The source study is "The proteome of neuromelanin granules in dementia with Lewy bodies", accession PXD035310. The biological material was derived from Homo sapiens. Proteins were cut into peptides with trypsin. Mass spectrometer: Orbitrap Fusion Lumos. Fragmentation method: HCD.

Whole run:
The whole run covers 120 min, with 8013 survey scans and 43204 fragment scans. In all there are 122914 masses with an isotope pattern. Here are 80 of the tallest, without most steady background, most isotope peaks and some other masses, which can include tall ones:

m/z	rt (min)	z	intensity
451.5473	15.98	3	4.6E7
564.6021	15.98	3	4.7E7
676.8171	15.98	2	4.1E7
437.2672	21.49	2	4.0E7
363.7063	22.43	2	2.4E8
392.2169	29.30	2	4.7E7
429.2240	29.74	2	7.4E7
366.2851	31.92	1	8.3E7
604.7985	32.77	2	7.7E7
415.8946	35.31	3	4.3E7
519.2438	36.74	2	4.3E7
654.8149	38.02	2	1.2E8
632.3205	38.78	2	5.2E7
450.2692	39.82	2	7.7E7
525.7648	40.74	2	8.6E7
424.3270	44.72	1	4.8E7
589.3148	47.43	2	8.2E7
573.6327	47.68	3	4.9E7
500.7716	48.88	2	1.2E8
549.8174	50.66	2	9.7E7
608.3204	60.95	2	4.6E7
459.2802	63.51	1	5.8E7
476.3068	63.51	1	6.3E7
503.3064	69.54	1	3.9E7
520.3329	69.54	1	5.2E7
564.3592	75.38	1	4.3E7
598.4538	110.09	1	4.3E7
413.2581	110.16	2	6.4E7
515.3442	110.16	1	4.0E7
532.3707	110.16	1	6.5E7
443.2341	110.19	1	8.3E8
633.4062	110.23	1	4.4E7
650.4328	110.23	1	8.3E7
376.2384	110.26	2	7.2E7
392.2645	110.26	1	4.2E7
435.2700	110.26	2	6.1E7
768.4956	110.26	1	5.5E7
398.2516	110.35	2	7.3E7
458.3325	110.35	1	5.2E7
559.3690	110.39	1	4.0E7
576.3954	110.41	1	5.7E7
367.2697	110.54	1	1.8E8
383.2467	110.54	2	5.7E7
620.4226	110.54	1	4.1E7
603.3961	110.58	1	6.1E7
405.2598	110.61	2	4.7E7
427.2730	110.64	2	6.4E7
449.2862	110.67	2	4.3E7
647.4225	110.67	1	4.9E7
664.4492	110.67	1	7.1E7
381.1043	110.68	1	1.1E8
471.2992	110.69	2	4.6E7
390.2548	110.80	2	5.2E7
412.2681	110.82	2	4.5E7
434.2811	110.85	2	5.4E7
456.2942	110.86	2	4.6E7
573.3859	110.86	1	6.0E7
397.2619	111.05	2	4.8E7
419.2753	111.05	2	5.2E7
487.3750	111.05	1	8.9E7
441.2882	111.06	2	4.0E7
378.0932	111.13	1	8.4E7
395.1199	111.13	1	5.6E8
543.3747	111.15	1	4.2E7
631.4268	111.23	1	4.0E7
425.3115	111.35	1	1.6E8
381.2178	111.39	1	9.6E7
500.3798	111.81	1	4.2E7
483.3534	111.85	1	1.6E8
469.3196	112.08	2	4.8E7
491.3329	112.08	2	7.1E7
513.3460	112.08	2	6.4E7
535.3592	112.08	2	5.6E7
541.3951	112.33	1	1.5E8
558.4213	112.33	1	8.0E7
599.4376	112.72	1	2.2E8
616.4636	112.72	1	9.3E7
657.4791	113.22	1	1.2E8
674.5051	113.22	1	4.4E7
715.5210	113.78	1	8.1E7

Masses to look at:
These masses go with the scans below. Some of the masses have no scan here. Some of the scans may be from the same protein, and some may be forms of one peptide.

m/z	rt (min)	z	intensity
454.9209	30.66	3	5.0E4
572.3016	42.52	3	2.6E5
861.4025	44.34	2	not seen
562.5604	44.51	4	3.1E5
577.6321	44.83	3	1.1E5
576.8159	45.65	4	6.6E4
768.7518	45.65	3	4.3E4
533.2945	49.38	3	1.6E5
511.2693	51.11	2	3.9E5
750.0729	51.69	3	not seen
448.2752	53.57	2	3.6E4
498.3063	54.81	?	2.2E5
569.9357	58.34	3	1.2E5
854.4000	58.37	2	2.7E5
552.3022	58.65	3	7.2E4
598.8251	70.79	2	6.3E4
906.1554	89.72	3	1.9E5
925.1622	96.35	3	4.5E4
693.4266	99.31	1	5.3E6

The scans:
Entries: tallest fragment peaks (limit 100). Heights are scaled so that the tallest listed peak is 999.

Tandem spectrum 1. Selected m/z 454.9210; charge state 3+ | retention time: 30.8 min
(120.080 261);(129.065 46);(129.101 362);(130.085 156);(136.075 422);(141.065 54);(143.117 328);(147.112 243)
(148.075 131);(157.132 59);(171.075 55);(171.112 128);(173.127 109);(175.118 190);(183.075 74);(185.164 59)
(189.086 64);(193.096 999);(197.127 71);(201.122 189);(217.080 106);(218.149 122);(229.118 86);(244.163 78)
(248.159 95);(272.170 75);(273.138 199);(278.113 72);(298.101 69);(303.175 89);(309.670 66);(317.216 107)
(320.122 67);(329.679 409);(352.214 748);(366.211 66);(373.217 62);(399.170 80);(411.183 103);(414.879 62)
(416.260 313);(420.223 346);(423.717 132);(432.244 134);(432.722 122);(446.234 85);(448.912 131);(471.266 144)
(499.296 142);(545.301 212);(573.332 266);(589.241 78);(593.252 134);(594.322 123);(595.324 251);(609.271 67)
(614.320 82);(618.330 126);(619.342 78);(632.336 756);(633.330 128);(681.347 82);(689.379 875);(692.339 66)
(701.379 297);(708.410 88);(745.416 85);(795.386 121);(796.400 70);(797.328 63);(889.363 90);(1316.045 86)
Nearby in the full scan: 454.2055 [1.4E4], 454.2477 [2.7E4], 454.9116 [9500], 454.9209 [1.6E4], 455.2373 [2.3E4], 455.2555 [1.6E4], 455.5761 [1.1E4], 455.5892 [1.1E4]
Peptide call: [Carbamidomethyl]-RKEFLSELQR - unlikely, 30%; or RK[Carbamidomethyl]EFLSELQR - unlikely, 20%; or RKE[Carbamidomethyl]FLSELQR - unlikely, 15%; or another sequence or form - unlikely, 35%
Same sequence; the site is what is uncertain.
Interpreted peaks (best match):
* 175.12 = y1 +R
* 303.18 = y2 +Q
* 416.26 = y3 +L
* 545.30 = y4 +E
* 632.34 = y5 +S
* 745.42 = y6 +L
* 471.27 = b3 +[Carbamidomethyl]-RKE
* 618.33 = b4 +F
* 309.67 = b4^2
* 366.21 = b5^2 +L
* 614.32 = y5-H2O
* 448.91 = precursor-H2O^3
* 120.08 = F immonium

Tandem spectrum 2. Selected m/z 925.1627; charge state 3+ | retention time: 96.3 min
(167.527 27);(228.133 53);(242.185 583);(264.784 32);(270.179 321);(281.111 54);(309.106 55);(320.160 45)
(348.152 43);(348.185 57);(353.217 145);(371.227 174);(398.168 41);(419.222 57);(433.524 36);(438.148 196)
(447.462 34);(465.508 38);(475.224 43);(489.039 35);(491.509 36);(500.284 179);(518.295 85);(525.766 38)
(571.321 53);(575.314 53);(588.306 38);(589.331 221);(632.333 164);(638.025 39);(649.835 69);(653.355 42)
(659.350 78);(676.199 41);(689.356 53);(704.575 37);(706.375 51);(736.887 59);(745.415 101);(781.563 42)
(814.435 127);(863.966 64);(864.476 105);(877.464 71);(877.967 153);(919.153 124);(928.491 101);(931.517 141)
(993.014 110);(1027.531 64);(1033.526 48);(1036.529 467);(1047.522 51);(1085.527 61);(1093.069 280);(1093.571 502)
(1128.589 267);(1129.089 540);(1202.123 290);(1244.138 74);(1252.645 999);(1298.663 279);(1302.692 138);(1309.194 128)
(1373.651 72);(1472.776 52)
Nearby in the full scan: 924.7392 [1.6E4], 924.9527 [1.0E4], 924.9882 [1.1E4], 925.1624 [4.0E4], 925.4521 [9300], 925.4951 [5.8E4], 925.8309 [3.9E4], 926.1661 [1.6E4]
Peptide call: [Carbamidomethyl]-VLTFALSEEVRPQDTVSVIGGVAGGSK - possible, 60%; or another sequence or form - possible, 40%
Interpreted peaks:
* 348.19 = y4
* 419.22 = y5 +A
* 575.31 = y7 +GV
* 632.33 = y8 +G
* 745.42 = y9 +I
* 931.52 = y11 +SV
* 814.44 = y17^2
* 863.97 = y18^2 +V
* 928.49 = y19^2 +E
* 993.01 = y20^2 +E
* 1036.53 = y21^2 +S
* 1093.07 = y22^2 +L
* 1202.12 = y24^2 +FA
* 1252.65 = y25^2 +T
* 1309.19 = y26^2 +L
* 270.18 = b2 +[Carbamidomethyl]-VL
* 371.23 = b3 +T
* 518.30 = b4 +F
* 589.33 = b5 +A
* 1047.52 = b9
* 1302.69 = b11 +VR
* 1128.59 = b21^2
* 1027.53 = y21-H2O^2
* 1244.14 = y25-NH3^2
* 353.22 = b3-H2O
* 500.28 = b4-H2O
* 571.32 = b5-H2O
* 242.19 = a2
* 919.15 = precursor-H2O^3
* 228.13 = internal IGG
* 320.16 = internal TFA
* 864.48 = y18^2+i
* 1093.57 = y22^2+i
* 1129.09 = b21^2+i

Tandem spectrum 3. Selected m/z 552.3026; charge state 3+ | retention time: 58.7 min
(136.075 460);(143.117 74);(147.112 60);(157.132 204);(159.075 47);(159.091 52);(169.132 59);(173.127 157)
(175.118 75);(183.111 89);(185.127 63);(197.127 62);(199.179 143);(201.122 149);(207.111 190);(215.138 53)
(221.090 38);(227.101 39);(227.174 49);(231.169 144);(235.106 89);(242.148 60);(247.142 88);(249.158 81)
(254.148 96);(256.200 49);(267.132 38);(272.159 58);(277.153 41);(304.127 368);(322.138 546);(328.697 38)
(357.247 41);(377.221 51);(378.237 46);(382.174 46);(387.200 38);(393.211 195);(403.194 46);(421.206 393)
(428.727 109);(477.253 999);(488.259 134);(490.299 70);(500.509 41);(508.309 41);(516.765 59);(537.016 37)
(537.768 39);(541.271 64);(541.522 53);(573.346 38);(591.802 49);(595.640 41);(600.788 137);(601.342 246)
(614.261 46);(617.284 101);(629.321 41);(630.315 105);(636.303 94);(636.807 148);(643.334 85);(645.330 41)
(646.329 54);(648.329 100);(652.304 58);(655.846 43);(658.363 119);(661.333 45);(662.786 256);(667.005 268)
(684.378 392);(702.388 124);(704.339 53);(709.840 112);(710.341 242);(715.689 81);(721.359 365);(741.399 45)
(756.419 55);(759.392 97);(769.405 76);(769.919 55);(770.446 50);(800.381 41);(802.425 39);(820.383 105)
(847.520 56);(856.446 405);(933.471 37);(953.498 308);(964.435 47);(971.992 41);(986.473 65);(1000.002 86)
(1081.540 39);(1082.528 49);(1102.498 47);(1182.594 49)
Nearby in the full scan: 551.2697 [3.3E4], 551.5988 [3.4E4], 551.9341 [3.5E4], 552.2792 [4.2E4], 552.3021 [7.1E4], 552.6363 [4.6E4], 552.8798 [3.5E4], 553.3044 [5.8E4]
Peptide call: [Carbamidomethyl]-HPPVLTPPDQEVIR - unlikely, 20%; or H[Carbamidomethyl]PPVLTPPDQEVIR - unlikely, 10%; or another sequence or form - likely, 70%
Same sequence; the site is what is uncertain.
Interpreted peaks (best match):
* 175.12 = y1 +R
* 759.39 = y6
* 856.45 = y7 +P
* 428.73 = y7^2
* 953.50 = y8 +P
* 477.25 = y8^2
* 488.26 = b4
* 601.34 = b5 +L
* 702.39 = b6 +T
* 684.38 = b6-H2O
* 573.35 = a5
* 508.31 = internal PPVLT

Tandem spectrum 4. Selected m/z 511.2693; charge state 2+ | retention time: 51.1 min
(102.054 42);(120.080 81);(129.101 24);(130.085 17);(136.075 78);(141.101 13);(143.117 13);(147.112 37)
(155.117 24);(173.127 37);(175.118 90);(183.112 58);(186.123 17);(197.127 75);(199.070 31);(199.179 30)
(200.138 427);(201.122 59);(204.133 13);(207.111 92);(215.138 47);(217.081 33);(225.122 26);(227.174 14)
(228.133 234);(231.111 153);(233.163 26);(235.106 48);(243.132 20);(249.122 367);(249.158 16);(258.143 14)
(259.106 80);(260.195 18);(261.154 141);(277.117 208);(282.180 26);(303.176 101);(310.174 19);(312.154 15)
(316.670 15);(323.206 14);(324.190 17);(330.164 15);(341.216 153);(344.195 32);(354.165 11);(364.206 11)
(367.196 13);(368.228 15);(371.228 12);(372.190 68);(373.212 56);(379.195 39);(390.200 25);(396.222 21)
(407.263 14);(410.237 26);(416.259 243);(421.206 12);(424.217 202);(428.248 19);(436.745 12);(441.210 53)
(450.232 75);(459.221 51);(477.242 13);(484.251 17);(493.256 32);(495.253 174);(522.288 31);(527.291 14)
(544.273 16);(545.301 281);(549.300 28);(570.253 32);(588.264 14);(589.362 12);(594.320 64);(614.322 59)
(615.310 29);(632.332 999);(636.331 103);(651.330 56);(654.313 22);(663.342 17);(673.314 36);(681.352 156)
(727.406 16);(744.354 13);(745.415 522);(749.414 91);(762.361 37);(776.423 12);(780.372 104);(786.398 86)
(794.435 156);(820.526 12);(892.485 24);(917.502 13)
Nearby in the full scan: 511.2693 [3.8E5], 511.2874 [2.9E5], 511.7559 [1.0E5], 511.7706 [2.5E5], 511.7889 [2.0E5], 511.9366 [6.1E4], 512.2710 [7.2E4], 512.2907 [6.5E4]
Peptide call: EFLSELQR - confident, 99%
Interpreted peaks:
* 175.12 = y1 +R
* 303.18 = y2 +Q
* 416.26 = y3 +L
* 545.30 = y4 +E
* 632.33 = y5 +S
* 316.67 = y5^2
* 745.42 = y6 +L
* 373.21 = y6^2
* 892.49 = y7 +F
* 277.12 = b2 +EF
* 390.20 = b3 +L
* 527.29 = y4-H2O
* 614.32 = y5-H2O
* 615.31 = y5-NH3
* 727.41 = y6-H2O
* 364.21 = y6-H2O^2
* 259.11 = b2-H2O
* 372.19 = b3-H2O
* 459.22 = b4-H2O
* 588.26 = b5-H2O
* 102.05 = a1
* 249.12 = a2
* 173.13 = internal LS-CO
* 183.11 = internal LS-H2O
* 199.07 = internal SE-H2O
* 201.12 = internal LS
* 217.08 = internal SE
* 312.15 = internal LSE-H2O
* 330.16 = internal LSE
* 120.08 = F immonium
Probably co-isolated: ELEEDFIK [z=2] - y1 147.11, b2 243.13, y2 260.20, y3 407.26, y4 522.29, y5 651.33, y6 780.37

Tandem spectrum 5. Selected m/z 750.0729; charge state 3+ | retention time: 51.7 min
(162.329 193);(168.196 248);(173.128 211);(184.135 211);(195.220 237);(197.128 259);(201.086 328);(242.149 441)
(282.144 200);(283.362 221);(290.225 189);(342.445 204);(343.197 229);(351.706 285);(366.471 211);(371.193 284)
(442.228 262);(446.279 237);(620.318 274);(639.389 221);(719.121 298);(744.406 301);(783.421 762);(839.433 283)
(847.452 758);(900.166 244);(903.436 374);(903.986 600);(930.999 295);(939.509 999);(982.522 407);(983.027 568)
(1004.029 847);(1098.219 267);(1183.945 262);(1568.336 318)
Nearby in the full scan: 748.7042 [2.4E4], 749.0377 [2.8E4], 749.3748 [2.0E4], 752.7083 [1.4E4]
Peptide call: AAVEALQSQALHATSQ[Deamidated]QPLRK - unlikely, 35%; or AAVEALQSQ[Deamidated]ALHATSQQPLRK - unlikely, 25%; or AAVEALQSQALHATSQQ[Deamidated]PLRK - unlikely, 25%; or another sequence or form - unlikely, 15%
Same sequence; the site is what is uncertain.
Interpreted peaks (best match):
* 783.42 = y14^2
* 847.45 = y15^2 +Q
* 903.99 = y16^2 +L
* 939.51 = y17^2 +A
* 1004.03 = y18^2 +E
* 242.15 = b3 +AAV
* 371.19 = b4 +E
* 442.23 = b5 +A
* 931.00 = y17-NH3^2
* 343.20 = a4
* 201.09 = internal EA

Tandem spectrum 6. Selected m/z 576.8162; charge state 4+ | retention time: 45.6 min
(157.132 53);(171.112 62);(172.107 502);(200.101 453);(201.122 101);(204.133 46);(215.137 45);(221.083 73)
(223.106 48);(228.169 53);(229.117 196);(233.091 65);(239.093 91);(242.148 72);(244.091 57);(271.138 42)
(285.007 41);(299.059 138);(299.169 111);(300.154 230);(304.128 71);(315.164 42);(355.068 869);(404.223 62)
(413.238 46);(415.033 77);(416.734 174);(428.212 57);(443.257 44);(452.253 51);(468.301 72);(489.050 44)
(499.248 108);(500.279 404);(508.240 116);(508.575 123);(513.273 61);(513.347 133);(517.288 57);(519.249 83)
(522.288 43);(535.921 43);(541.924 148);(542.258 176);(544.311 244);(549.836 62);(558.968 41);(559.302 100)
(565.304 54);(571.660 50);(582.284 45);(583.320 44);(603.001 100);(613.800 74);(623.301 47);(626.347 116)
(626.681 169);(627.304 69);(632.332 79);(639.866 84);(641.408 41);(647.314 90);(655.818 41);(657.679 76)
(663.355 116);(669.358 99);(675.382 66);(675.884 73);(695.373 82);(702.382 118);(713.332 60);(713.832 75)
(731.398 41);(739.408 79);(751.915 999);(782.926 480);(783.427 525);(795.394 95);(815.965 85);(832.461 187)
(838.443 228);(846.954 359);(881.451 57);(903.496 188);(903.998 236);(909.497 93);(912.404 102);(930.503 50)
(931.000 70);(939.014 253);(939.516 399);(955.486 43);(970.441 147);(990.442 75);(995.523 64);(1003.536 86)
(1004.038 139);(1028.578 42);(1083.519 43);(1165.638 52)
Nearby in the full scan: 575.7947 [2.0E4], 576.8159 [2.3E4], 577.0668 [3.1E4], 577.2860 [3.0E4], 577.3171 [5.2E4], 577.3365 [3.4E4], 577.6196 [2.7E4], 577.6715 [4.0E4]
Peptide call: [Carbamidomethyl]-AAVEALQSQALHATSQQPLRK - possible, 60%; or another sequence or form - possible, 40%
Interpreted peaks:
* 513.35 = y4
* 641.41 = y5 +Q
* 1028.58 = y9
* 1165.64 = y10 +H
* 583.32 = y10^2
* 639.87 = y11^2 +L
* 675.38 = y12^2 +A
* 739.41 = y13^2 +Q
* 782.93 = y14^2 +S
* 522.29 = y14^3
* 846.95 = y15^2 +Q
* 903.50 = y16^2 +L
* 939.01 = y17^2 +A
* 626.35 = y17^3
* 1003.54 = y18^2 +E
* 669.36 = y18^3
* 702.38 = y19^3 +V
* 200.10 = b2 +[Carbamidomethyl]-AA
* 299.17 = b3 +V
* 428.21 = b4 +E
* 499.25 = b5 +A
* 955.49 = b9
* 838.44 = y15-NH3^2
* 930.50 = y17-NH3^2
* 172.11 = a2
* 300.15 = internal AVE
* 413.24 = internal VEAL
* 626.68 = y17^3+i
* 675.88 = y12^2+i
* 783.43 = y14^2+i
* 904.00 = y16^2+i
* 931.00 = y17-NH3^2+i
* 939.52 = y17^2+i
* 1004.04 = y18^2+i

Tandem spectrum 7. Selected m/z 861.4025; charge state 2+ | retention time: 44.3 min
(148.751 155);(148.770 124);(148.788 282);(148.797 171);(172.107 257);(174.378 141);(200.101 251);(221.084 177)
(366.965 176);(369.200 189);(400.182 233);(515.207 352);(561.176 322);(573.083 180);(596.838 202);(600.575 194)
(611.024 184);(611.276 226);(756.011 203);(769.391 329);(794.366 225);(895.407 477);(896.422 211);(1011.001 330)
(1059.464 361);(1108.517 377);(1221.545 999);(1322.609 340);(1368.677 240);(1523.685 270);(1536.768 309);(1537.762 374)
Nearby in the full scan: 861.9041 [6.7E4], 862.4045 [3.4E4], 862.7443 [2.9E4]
Peptide call: [Carbamidomethyl]-AAAEDVNVTFEDQQK - possible, 40%; or another sequence or form - possible, 60%
Interpreted peaks:
* 794.37 = y6
* 895.41 = y7 +T
* 1108.52 = y9 +NV
* 1322.61 = y11 +DV
* 200.10 = b2 +[Carbamidomethyl]-AA
* 400.18 = b4 +AE
* 515.21 = b5 +D
* 172.11 = a2

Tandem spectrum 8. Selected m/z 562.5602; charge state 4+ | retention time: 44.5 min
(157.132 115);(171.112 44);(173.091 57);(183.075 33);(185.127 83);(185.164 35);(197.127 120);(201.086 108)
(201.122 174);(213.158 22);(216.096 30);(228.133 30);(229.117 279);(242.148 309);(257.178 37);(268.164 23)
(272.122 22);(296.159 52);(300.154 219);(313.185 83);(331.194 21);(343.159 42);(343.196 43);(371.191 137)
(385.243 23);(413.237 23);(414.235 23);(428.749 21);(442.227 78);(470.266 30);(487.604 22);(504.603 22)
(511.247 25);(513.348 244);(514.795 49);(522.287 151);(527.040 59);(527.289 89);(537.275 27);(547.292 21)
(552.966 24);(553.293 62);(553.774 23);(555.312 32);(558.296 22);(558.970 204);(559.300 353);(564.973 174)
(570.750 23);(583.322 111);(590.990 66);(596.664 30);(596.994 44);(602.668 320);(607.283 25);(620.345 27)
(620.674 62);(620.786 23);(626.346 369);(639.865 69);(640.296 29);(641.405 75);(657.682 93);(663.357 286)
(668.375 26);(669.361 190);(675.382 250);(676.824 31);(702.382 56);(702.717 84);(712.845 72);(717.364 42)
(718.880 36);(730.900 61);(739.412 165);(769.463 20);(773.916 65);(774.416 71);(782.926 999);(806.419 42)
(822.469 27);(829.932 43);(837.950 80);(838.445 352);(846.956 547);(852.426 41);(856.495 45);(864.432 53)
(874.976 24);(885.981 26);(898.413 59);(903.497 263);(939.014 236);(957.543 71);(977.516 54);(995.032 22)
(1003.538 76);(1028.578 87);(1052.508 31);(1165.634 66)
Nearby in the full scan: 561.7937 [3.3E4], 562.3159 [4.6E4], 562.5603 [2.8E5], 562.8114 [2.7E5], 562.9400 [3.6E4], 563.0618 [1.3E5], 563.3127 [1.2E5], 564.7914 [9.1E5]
Peptide call: AAVEALQSQALHATSQQPLRK - confident, 99%
Interpreted peaks:
* 513.35 = y4
* 257.18 = y4^2
* 641.41 = y5 +Q
* 769.46 = y6 +Q
* 856.50 = y7 +S
* 428.75 = y7^2
* 957.54 = y8 +T
* 1028.58 = y9 +A
* 514.80 = y9^2
* 1165.63 = y10 +H
* 583.32 = y10^2
* 639.87 = y11^2 +L
* 675.38 = y12^2 +A
* 739.41 = y13^2 +Q
* 782.93 = y14^2 +S
* 522.29 = y14^3
* 846.96 = y15^2 +Q
* 564.97 = y15^3
* 903.50 = y16^2 +L
* 602.67 = y16^3
* 939.01 = y17^2 +A
* 626.35 = y17^3
* 1003.54 = y18^2 +E
* 669.36 = y18^3
* 702.38 = y19^3 +V
* 527.04 = y19^4
* 242.15 = b3 +AAV
* 371.19 = b4 +E
* 442.23 = b5 +A
* 555.31 = b6 +L
* 470.27 = y8-H2O^2
* 730.90 = y13-NH3^2
* 773.92 = y14-H2O^2
* 774.42 = y14-NH3^2
* 837.95 = y15-H2O^2
* 838.45 = y15-NH3^2
* 995.03 = y18-NH3^2
* 343.20 = a4
* 414.24 = a5
* 558.30 = precursor-NH3^4
* 157.13 = internal AL-CO
* 171.11 = internal AV
* 173.09 = internal AT
* 183.08 = internal EA-H2O
* 185.13 = internal AL
* 201.09 = internal EA
* 201.12 = internal VE-CO
* 216.10 = internal QS
* 229.12 = internal VE
* 300.15 = internal AVE
* 313.19 = internal ALQ
* 413.24 = internal VEAL
* 527.29 = y19^4+i
* 702.72 = y19^3+i

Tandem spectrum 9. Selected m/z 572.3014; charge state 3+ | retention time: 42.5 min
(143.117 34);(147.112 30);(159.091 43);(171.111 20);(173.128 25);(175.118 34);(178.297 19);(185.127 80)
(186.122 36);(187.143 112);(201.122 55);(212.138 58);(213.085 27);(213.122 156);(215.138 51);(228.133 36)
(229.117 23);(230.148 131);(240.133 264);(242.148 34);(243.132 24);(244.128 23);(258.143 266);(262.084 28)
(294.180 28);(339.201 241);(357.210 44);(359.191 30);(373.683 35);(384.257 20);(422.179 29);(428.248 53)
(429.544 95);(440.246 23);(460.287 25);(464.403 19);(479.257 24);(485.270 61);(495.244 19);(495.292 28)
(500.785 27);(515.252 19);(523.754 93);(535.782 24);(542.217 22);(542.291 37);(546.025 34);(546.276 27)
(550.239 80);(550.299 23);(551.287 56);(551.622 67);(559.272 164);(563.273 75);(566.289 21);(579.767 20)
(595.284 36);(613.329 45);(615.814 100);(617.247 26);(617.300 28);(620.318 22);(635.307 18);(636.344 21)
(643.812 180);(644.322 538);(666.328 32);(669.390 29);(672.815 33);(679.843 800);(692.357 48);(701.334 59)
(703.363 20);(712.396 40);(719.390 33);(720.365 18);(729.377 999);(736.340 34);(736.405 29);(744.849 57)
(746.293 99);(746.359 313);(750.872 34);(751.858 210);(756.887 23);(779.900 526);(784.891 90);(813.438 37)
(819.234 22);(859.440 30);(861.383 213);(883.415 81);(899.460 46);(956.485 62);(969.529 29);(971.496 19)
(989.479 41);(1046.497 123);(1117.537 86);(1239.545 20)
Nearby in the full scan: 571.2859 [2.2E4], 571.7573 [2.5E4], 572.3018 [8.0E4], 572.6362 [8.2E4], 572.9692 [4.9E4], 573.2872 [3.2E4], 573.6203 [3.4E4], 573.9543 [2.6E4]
Peptide call: [Carbamidomethyl]-VTVAGLAGKDPVQC[Carbamidomethyl]SR - likely, 80%; or another sequence or form - unlikely, 20%
Interpreted peaks:
* 175.12 = y1 +R
* 422.18 = y3 +C[Carbamidomethyl]S
* 550.24 = y4 +Q
* 746.36 = y6 +PV
* 373.68 = y6^2
* 861.38 = y7 +D
* 989.48 = y8 +K
* 495.24 = y8^2
* 1046.50 = y9 +G
* 523.75 = y9^2
* 1117.54 = y10 +A
* 559.27 = y10^2
* 615.81 = y11^2 +L
* 644.32 = y12^2 +G
* 679.84 = y13^2 +A
* 729.38 = y14^2 +V
* 779.90 = y15^2 +T
* 258.14 = b2 +[Carbamidomethyl]-VT
* 357.21 = b3 +V
* 428.25 = b4 +A
* 485.27 = b5 +G
* 669.39 = b7 +LA
* 969.53 = b10 +GKD
* 720.37 = y14-H2O^2
* 240.13 = b2-H2O
* 339.20 = b3-H2O
* 230.15 = a2
* 143.12 = internal VA-CO
* 171.11 = internal VA
* 173.13 = internal TV-CO
* 185.13 = internal LA
* 186.12 = internal GK
* 201.12 = internal TV
* 213.09 = internal DP
* 228.13 = internal VQ
* 242.15 = internal AGL
* 244.13 = internal KD
* 440.25 = internal KDPV

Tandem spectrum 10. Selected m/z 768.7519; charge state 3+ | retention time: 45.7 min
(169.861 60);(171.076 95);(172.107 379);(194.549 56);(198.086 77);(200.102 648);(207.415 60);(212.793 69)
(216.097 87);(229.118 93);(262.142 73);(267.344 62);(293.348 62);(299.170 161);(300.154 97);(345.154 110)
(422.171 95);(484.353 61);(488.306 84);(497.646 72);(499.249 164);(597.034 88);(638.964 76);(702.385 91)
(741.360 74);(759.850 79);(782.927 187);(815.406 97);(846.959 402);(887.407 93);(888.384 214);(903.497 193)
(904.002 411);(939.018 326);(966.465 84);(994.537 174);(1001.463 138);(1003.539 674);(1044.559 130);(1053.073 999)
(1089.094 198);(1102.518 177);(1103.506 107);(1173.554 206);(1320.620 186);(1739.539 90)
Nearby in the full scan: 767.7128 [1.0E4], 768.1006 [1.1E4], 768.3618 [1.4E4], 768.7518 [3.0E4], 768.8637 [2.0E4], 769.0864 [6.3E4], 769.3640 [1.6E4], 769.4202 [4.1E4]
Peptide call: [Carbamidomethyl]-AAVEALQSQALHATSQQPLRK - unlikely, 30%; or another sequence or form - likely, 70%
Interpreted peaks:
* 782.93 = y14^2
* 846.96 = y15^2 +Q
* 903.50 = y16^2 +L
* 939.02 = y17^2 +A
* 1003.54 = y18^2 +E
* 1053.07 = y19^2 +V
* 702.39 = y19^3
* 200.10 = b2 +[Carbamidomethyl]-AA
* 299.17 = b3 +V
* 499.25 = b5 +EA
* 994.54 = y18-H2O^2
* 1044.56 = y19-NH3^2
* 172.11 = a2
* 198.09 = internal QS-H2O
* 216.10 = internal QS
* 229.12 = internal VE
* 300.15 = internal AVE
* 904.00 = y16^2+i

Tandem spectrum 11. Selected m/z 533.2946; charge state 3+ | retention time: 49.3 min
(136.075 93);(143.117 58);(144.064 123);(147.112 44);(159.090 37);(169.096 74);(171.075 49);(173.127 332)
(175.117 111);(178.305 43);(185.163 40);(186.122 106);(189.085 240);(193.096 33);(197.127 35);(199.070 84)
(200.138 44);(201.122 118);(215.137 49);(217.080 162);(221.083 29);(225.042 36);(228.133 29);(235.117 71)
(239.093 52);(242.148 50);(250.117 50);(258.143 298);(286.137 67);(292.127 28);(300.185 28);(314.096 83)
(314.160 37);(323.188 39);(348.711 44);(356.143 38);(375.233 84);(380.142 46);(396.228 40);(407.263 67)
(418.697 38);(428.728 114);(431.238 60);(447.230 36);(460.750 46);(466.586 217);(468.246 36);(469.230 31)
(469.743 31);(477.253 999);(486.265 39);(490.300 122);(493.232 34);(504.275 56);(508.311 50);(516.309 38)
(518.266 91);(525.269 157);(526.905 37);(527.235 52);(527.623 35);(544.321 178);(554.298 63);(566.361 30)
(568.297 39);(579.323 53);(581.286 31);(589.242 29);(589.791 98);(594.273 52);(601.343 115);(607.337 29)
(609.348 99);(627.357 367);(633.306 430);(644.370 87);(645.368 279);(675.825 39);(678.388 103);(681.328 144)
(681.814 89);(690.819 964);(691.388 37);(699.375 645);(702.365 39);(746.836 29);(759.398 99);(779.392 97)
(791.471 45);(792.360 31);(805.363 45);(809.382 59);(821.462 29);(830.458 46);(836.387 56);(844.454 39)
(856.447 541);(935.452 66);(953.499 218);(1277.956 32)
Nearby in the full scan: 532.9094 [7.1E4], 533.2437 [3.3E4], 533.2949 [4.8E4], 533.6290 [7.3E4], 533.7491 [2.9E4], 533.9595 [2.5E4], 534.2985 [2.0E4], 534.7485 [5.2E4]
Peptide call: HPPVLTPPDQEVIR - confident, 99%
Interpreted peaks:
* 175.12 = y1 +R
* 516.31 = y4 +EVI
* 644.37 = y5 +Q
* 759.40 = y6 +D
* 856.45 = y7 +P
* 428.73 = y7^2
* 953.50 = y8 +P
* 477.25 = y8^2
* 235.12 = b2 +HP
* 431.24 = b4 +PV
* 544.32 = b5 +L
* 645.37 = b6 +T
* 323.19 = b6^2
* 468.25 = y8-H2O^2
* 314.16 = b3-H2O
* 627.36 = b6-H2O
* 821.46 = b8-H2O
* 407.26 = internal PPVL
* 508.31 = internal PPVLT

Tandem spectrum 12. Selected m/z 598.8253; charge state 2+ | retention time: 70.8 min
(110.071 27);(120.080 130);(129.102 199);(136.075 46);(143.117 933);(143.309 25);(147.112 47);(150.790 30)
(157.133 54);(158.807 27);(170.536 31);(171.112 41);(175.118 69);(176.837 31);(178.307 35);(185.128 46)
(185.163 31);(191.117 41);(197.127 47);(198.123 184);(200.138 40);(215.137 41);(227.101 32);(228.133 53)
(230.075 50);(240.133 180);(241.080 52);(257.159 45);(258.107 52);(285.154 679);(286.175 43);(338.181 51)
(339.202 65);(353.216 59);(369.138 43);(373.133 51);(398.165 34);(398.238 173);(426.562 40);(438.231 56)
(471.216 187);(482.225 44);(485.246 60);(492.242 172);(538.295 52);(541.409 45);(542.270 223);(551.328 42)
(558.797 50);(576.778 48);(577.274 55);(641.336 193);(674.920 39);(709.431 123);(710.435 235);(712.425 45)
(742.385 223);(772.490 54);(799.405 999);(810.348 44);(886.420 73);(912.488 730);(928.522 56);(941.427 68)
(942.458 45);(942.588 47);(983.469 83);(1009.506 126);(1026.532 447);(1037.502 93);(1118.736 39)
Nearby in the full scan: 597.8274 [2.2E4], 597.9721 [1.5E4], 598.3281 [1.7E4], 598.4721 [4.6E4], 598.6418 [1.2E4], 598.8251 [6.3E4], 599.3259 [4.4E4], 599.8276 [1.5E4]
Peptide call: [Carbamidomethyl]-LNLGTVGFYR - probable, 85%; or another sequence or form - unlikely, 15%
Interpreted peaks:
* 175.12 = y1 +R
* 338.18 = y2 +Y
* 485.25 = y3 +F
* 542.27 = y4 +G
* 641.34 = y5 +V
* 742.39 = y6 +T
* 799.41 = y7 +G
* 912.49 = y8 +L
* 1026.53 = y9 +N
* 171.11 = b1 +[Carbamidomethyl]-L
* 285.15 = b2 +N
* 398.24 = b3 +L
* 1009.51 = y9-NH3
* 438.23 = b4-NH3
* 538.30 = b5-H2O
* 143.12 = a1
* 257.16 = a2
* 200.14 = internal NL-CO
* 228.13 = internal NL
* 120.08 = F immonium
* 136.08 = Y immonium

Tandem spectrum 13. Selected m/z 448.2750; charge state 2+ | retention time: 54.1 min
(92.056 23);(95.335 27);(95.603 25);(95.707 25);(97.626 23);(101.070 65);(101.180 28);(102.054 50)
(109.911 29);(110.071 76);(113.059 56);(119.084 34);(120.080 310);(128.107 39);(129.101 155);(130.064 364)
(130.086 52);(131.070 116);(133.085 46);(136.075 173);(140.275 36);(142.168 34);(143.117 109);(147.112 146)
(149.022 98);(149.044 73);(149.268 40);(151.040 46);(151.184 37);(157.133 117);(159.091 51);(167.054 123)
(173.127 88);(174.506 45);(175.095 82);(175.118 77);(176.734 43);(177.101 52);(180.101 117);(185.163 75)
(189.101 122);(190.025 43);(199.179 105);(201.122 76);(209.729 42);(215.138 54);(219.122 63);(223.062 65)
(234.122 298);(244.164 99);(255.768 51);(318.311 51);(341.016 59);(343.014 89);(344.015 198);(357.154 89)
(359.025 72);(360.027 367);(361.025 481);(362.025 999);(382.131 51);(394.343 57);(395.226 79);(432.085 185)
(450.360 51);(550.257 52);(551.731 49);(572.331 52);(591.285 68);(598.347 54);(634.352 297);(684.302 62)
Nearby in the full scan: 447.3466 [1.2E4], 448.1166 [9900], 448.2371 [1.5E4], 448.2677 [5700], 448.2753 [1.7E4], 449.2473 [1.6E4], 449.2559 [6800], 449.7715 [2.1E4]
Peptide call: unknown

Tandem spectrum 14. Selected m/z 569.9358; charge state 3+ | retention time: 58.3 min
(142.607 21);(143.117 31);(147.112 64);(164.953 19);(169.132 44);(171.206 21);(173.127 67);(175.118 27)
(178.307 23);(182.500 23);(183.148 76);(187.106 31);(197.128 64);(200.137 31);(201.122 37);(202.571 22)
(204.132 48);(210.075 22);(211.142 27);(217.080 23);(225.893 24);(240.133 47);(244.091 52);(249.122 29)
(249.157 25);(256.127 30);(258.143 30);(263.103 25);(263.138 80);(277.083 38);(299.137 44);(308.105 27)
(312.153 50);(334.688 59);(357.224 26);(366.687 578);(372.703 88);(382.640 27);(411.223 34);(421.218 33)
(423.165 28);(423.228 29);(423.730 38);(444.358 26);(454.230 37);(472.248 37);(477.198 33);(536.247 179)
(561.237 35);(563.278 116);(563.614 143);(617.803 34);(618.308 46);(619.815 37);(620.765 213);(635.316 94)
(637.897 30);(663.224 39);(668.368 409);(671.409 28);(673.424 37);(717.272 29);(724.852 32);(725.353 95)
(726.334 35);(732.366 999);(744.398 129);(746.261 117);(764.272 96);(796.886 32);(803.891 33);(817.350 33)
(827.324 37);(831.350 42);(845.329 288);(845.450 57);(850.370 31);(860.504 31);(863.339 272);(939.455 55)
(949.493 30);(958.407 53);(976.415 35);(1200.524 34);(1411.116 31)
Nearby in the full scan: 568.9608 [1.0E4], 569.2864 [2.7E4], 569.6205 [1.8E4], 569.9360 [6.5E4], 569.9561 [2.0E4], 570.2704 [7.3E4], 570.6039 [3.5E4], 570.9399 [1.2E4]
Peptide call: GAEEM[Oxidation]ETVIPVDVM[Oxidation]R - confident, 99%
Interpreted peaks:
* 175.12 = y1 +R
* 421.22 = y3 +VM[Oxidation]
* 536.25 = y4 +D
* 635.32 = y5 +V
* 732.37 = y6 +P
* 366.69 = y6^2
* 845.45 = y7 +I
* 423.23 = y7^2
* 663.22 = b6
* 764.27 = b7 +T
* 863.34 = b8 +V
* 976.42 = b9 +I
* 357.22 = y3-CH4SO
* 472.25 = y4-CH4SO
* 668.37 = y6-CH4SO
* 334.69 = y6-CH4SO^2
* 746.26 = b7-H2O
* 845.33 = b8-H2O
* 958.41 = b9-H2O
* 169.13 = internal PV-CO
* 173.13 = internal TV-CO
* 183.15 = internal IP-CO
* 197.13 = internal PV
* 201.12 = internal TV
* 211.14 = internal IP
* 277.08 = internal EM[Oxidation]
* 312.15 = internal PVD
* 411.22 = internal PVDV
* 477.20 = internal M[Oxidation]ETV

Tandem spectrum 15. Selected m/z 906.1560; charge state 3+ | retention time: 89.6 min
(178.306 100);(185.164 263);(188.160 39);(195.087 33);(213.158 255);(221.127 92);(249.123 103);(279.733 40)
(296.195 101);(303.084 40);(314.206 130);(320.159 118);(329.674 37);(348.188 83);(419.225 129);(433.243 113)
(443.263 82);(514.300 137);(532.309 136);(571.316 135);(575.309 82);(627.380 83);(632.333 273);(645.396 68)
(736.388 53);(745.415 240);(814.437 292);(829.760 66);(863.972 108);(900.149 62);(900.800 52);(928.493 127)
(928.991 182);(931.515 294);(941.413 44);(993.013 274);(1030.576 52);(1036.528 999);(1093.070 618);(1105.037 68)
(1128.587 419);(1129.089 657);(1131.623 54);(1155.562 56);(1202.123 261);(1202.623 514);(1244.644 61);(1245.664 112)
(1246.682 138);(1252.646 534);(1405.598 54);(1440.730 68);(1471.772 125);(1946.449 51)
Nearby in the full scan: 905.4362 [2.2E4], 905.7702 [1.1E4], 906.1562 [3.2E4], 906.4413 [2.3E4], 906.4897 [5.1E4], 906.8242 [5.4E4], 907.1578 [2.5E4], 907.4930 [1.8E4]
Peptide call: VLTFALSEEVRPQDTVSVIGGVAGGSK - confident, 99%
Interpreted peaks:
* 348.19 = y4
* 419.23 = y5 +A
* 575.31 = y7 +GV
* 632.33 = y8 +G
* 745.42 = y9 +I
* 931.52 = y11 +SV
* 1030.58 = y12 +V
* 1131.62 = y13 +T
* 1471.77 = y16 +PQD
* 736.39 = y16^2
* 814.44 = y17^2 +R
* 863.97 = y18^2 +V
* 928.49 = y19^2 +E
* 993.01 = y20^2 +E
* 1036.53 = y21^2 +S
* 1093.07 = y22^2 +L
* 1128.59 = y23^2 +A
* 1202.12 = y24^2 +F
* 1252.65 = y25^2 +T
* 213.16 = b2 +VL
* 314.21 = b3 +T
* 532.31 = b5 +FA
* 645.40 = b6 +L
* 296.20 = b3-H2O
* 443.26 = b4-H2O
* 514.30 = b5-H2O
* 627.38 = b6-H2O
* 185.16 = a2
* 900.15 = precursor-H2O^3
* 221.13 = internal TF-CO
* 249.12 = internal TF
* 320.16 = internal TFA
* 433.24 = internal LTFA
* 928.99 = y19^2+i
* 1129.09 = y23^2+i
* 1202.62 = y24^2+i

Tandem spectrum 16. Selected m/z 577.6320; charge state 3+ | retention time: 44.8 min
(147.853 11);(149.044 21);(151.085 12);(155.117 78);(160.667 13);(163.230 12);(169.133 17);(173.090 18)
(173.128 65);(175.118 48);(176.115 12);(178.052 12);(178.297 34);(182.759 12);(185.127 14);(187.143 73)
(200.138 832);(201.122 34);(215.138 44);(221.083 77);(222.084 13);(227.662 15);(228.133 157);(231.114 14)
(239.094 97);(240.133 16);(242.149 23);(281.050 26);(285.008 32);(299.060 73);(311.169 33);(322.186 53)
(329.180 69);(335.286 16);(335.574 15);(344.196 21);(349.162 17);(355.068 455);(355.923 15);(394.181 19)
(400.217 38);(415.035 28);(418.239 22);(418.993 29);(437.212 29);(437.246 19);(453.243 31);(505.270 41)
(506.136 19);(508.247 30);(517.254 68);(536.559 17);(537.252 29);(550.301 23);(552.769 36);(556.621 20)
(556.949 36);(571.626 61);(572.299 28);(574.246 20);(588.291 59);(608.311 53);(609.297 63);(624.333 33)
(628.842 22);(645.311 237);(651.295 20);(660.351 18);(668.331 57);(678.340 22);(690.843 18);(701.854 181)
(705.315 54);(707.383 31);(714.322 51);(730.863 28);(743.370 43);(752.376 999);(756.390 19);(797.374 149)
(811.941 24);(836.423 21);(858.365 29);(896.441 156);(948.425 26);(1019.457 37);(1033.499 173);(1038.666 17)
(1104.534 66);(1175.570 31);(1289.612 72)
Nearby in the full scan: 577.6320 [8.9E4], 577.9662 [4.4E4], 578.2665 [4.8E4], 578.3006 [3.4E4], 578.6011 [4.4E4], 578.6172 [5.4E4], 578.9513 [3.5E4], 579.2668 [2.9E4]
Peptide call: [Carbamidomethyl]-GITINAAHVEYSTAAR - possible, 60%; or another sequence or form - possible, 40%
Interpreted peaks:
* 175.12 = y1 +R
* 418.24 = y4 +TAA
* 505.27 = y5 +S
* 668.33 = y6 +Y
* 797.37 = y7 +E
* 896.44 = y8 +V
* 1033.50 = y9 +H
* 517.25 = y9^2
* 1104.53 = y10 +A
* 552.77 = y10^2
* 1175.57 = y11 +A
* 588.29 = y11^2
* 1289.61 = y12 +N
* 645.31 = y12^2
* 701.85 = y13^2 +I
* 752.38 = y14^2 +T
* 228.13 = b2 +[Carbamidomethyl]-GI
* 329.18 = b3 +T
* 743.37 = b14^2
* 508.25 = y9-H2O^2
* 311.17 = b3-H2O
* 200.14 = a2
* 571.63 = precursor-H2O^3
* 173.09 = internal TA
* 187.14 = internal IT-CO
* 215.14 = internal IT
* 394.18 = internal NAAH
* 400.22 = internal TINA
* 437.21 = internal AHVE

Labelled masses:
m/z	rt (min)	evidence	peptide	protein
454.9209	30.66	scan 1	[Carbamidomethyl]-RKEFLSELQR (only a guess)	SEPTIN8, if the peptide is right
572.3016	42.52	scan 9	[Carbamidomethyl]-VTVAGLAGKDPVQC[Carbamidomethyl]SR (uncertain)	PARK7, if the peptide is right
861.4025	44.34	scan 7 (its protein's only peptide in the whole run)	[Carbamidomethyl]-AAAEDVNVTFEDQQK (only a guess)	PFDN4, if the peptide is right (rests on one peptide)
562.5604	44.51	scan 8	AAVEALQSQALHATSQQPLRK	SEPTIN8
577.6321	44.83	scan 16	[Carbamidomethyl]-GITINAAHVEYSTAAR (uncertain)	TUFM, if the peptide is right
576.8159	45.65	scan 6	[Carbamidomethyl]-AAVEALQSQALHATSQQPLRK (uncertain)	SEPTIN8, if the peptide is right
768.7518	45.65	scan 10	[Carbamidomethyl]-AAVEALQSQALHATSQQPLRK (only a guess)	SEPTIN8, if the peptide is right
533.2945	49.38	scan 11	HPPVLTPPDQEVIR	PRKCB
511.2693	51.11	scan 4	EFLSELQR	SEPTIN8
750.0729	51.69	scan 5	AAVEALQSQALHATSQ[Deamidated]QPLRK (only a guess)	SEPTIN8, if the peptide is right
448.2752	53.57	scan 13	unknown	-
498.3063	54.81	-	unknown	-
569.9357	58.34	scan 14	GAEEM[Oxidation]ETVIPVDVM[Oxidation]R	PARK7
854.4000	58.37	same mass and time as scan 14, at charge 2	GAEEM[Oxidation]ETVIPVDVM[Oxidation]R	PARK7
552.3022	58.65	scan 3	[Carbamidomethyl]-HPPVLTPPDQEVIR (only a guess)	PRKCB, if the peptide is right
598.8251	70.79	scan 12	[Carbamidomethyl]-LNLGTVGFYR	NPEPPS
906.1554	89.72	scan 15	VLTFALSEEVRPQDTVSVIGGVAGGSK	NPEPPS
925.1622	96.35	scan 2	[Carbamidomethyl]-VLTFALSEEVRPQDTVSVIGGVAGGSK (uncertain)	NPEPPS, if the peptide is right
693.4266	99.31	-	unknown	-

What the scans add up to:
- Scans 4 and 8: 2 peptides of Septin-8 (SEPTIN8, Q92599). These scans cover residues 332-339 and 403-423 of its 483 residues. Scans 1, 5, 6 and 10 may belong here too.
- Scans 12 and 15: 2 peptides of Puromycin-sensitive aminopeptidase (NPEPPS, P55786). These scans cover residues 581-590 and 795-821 of its 919 residues. Scan 2 may belong here too.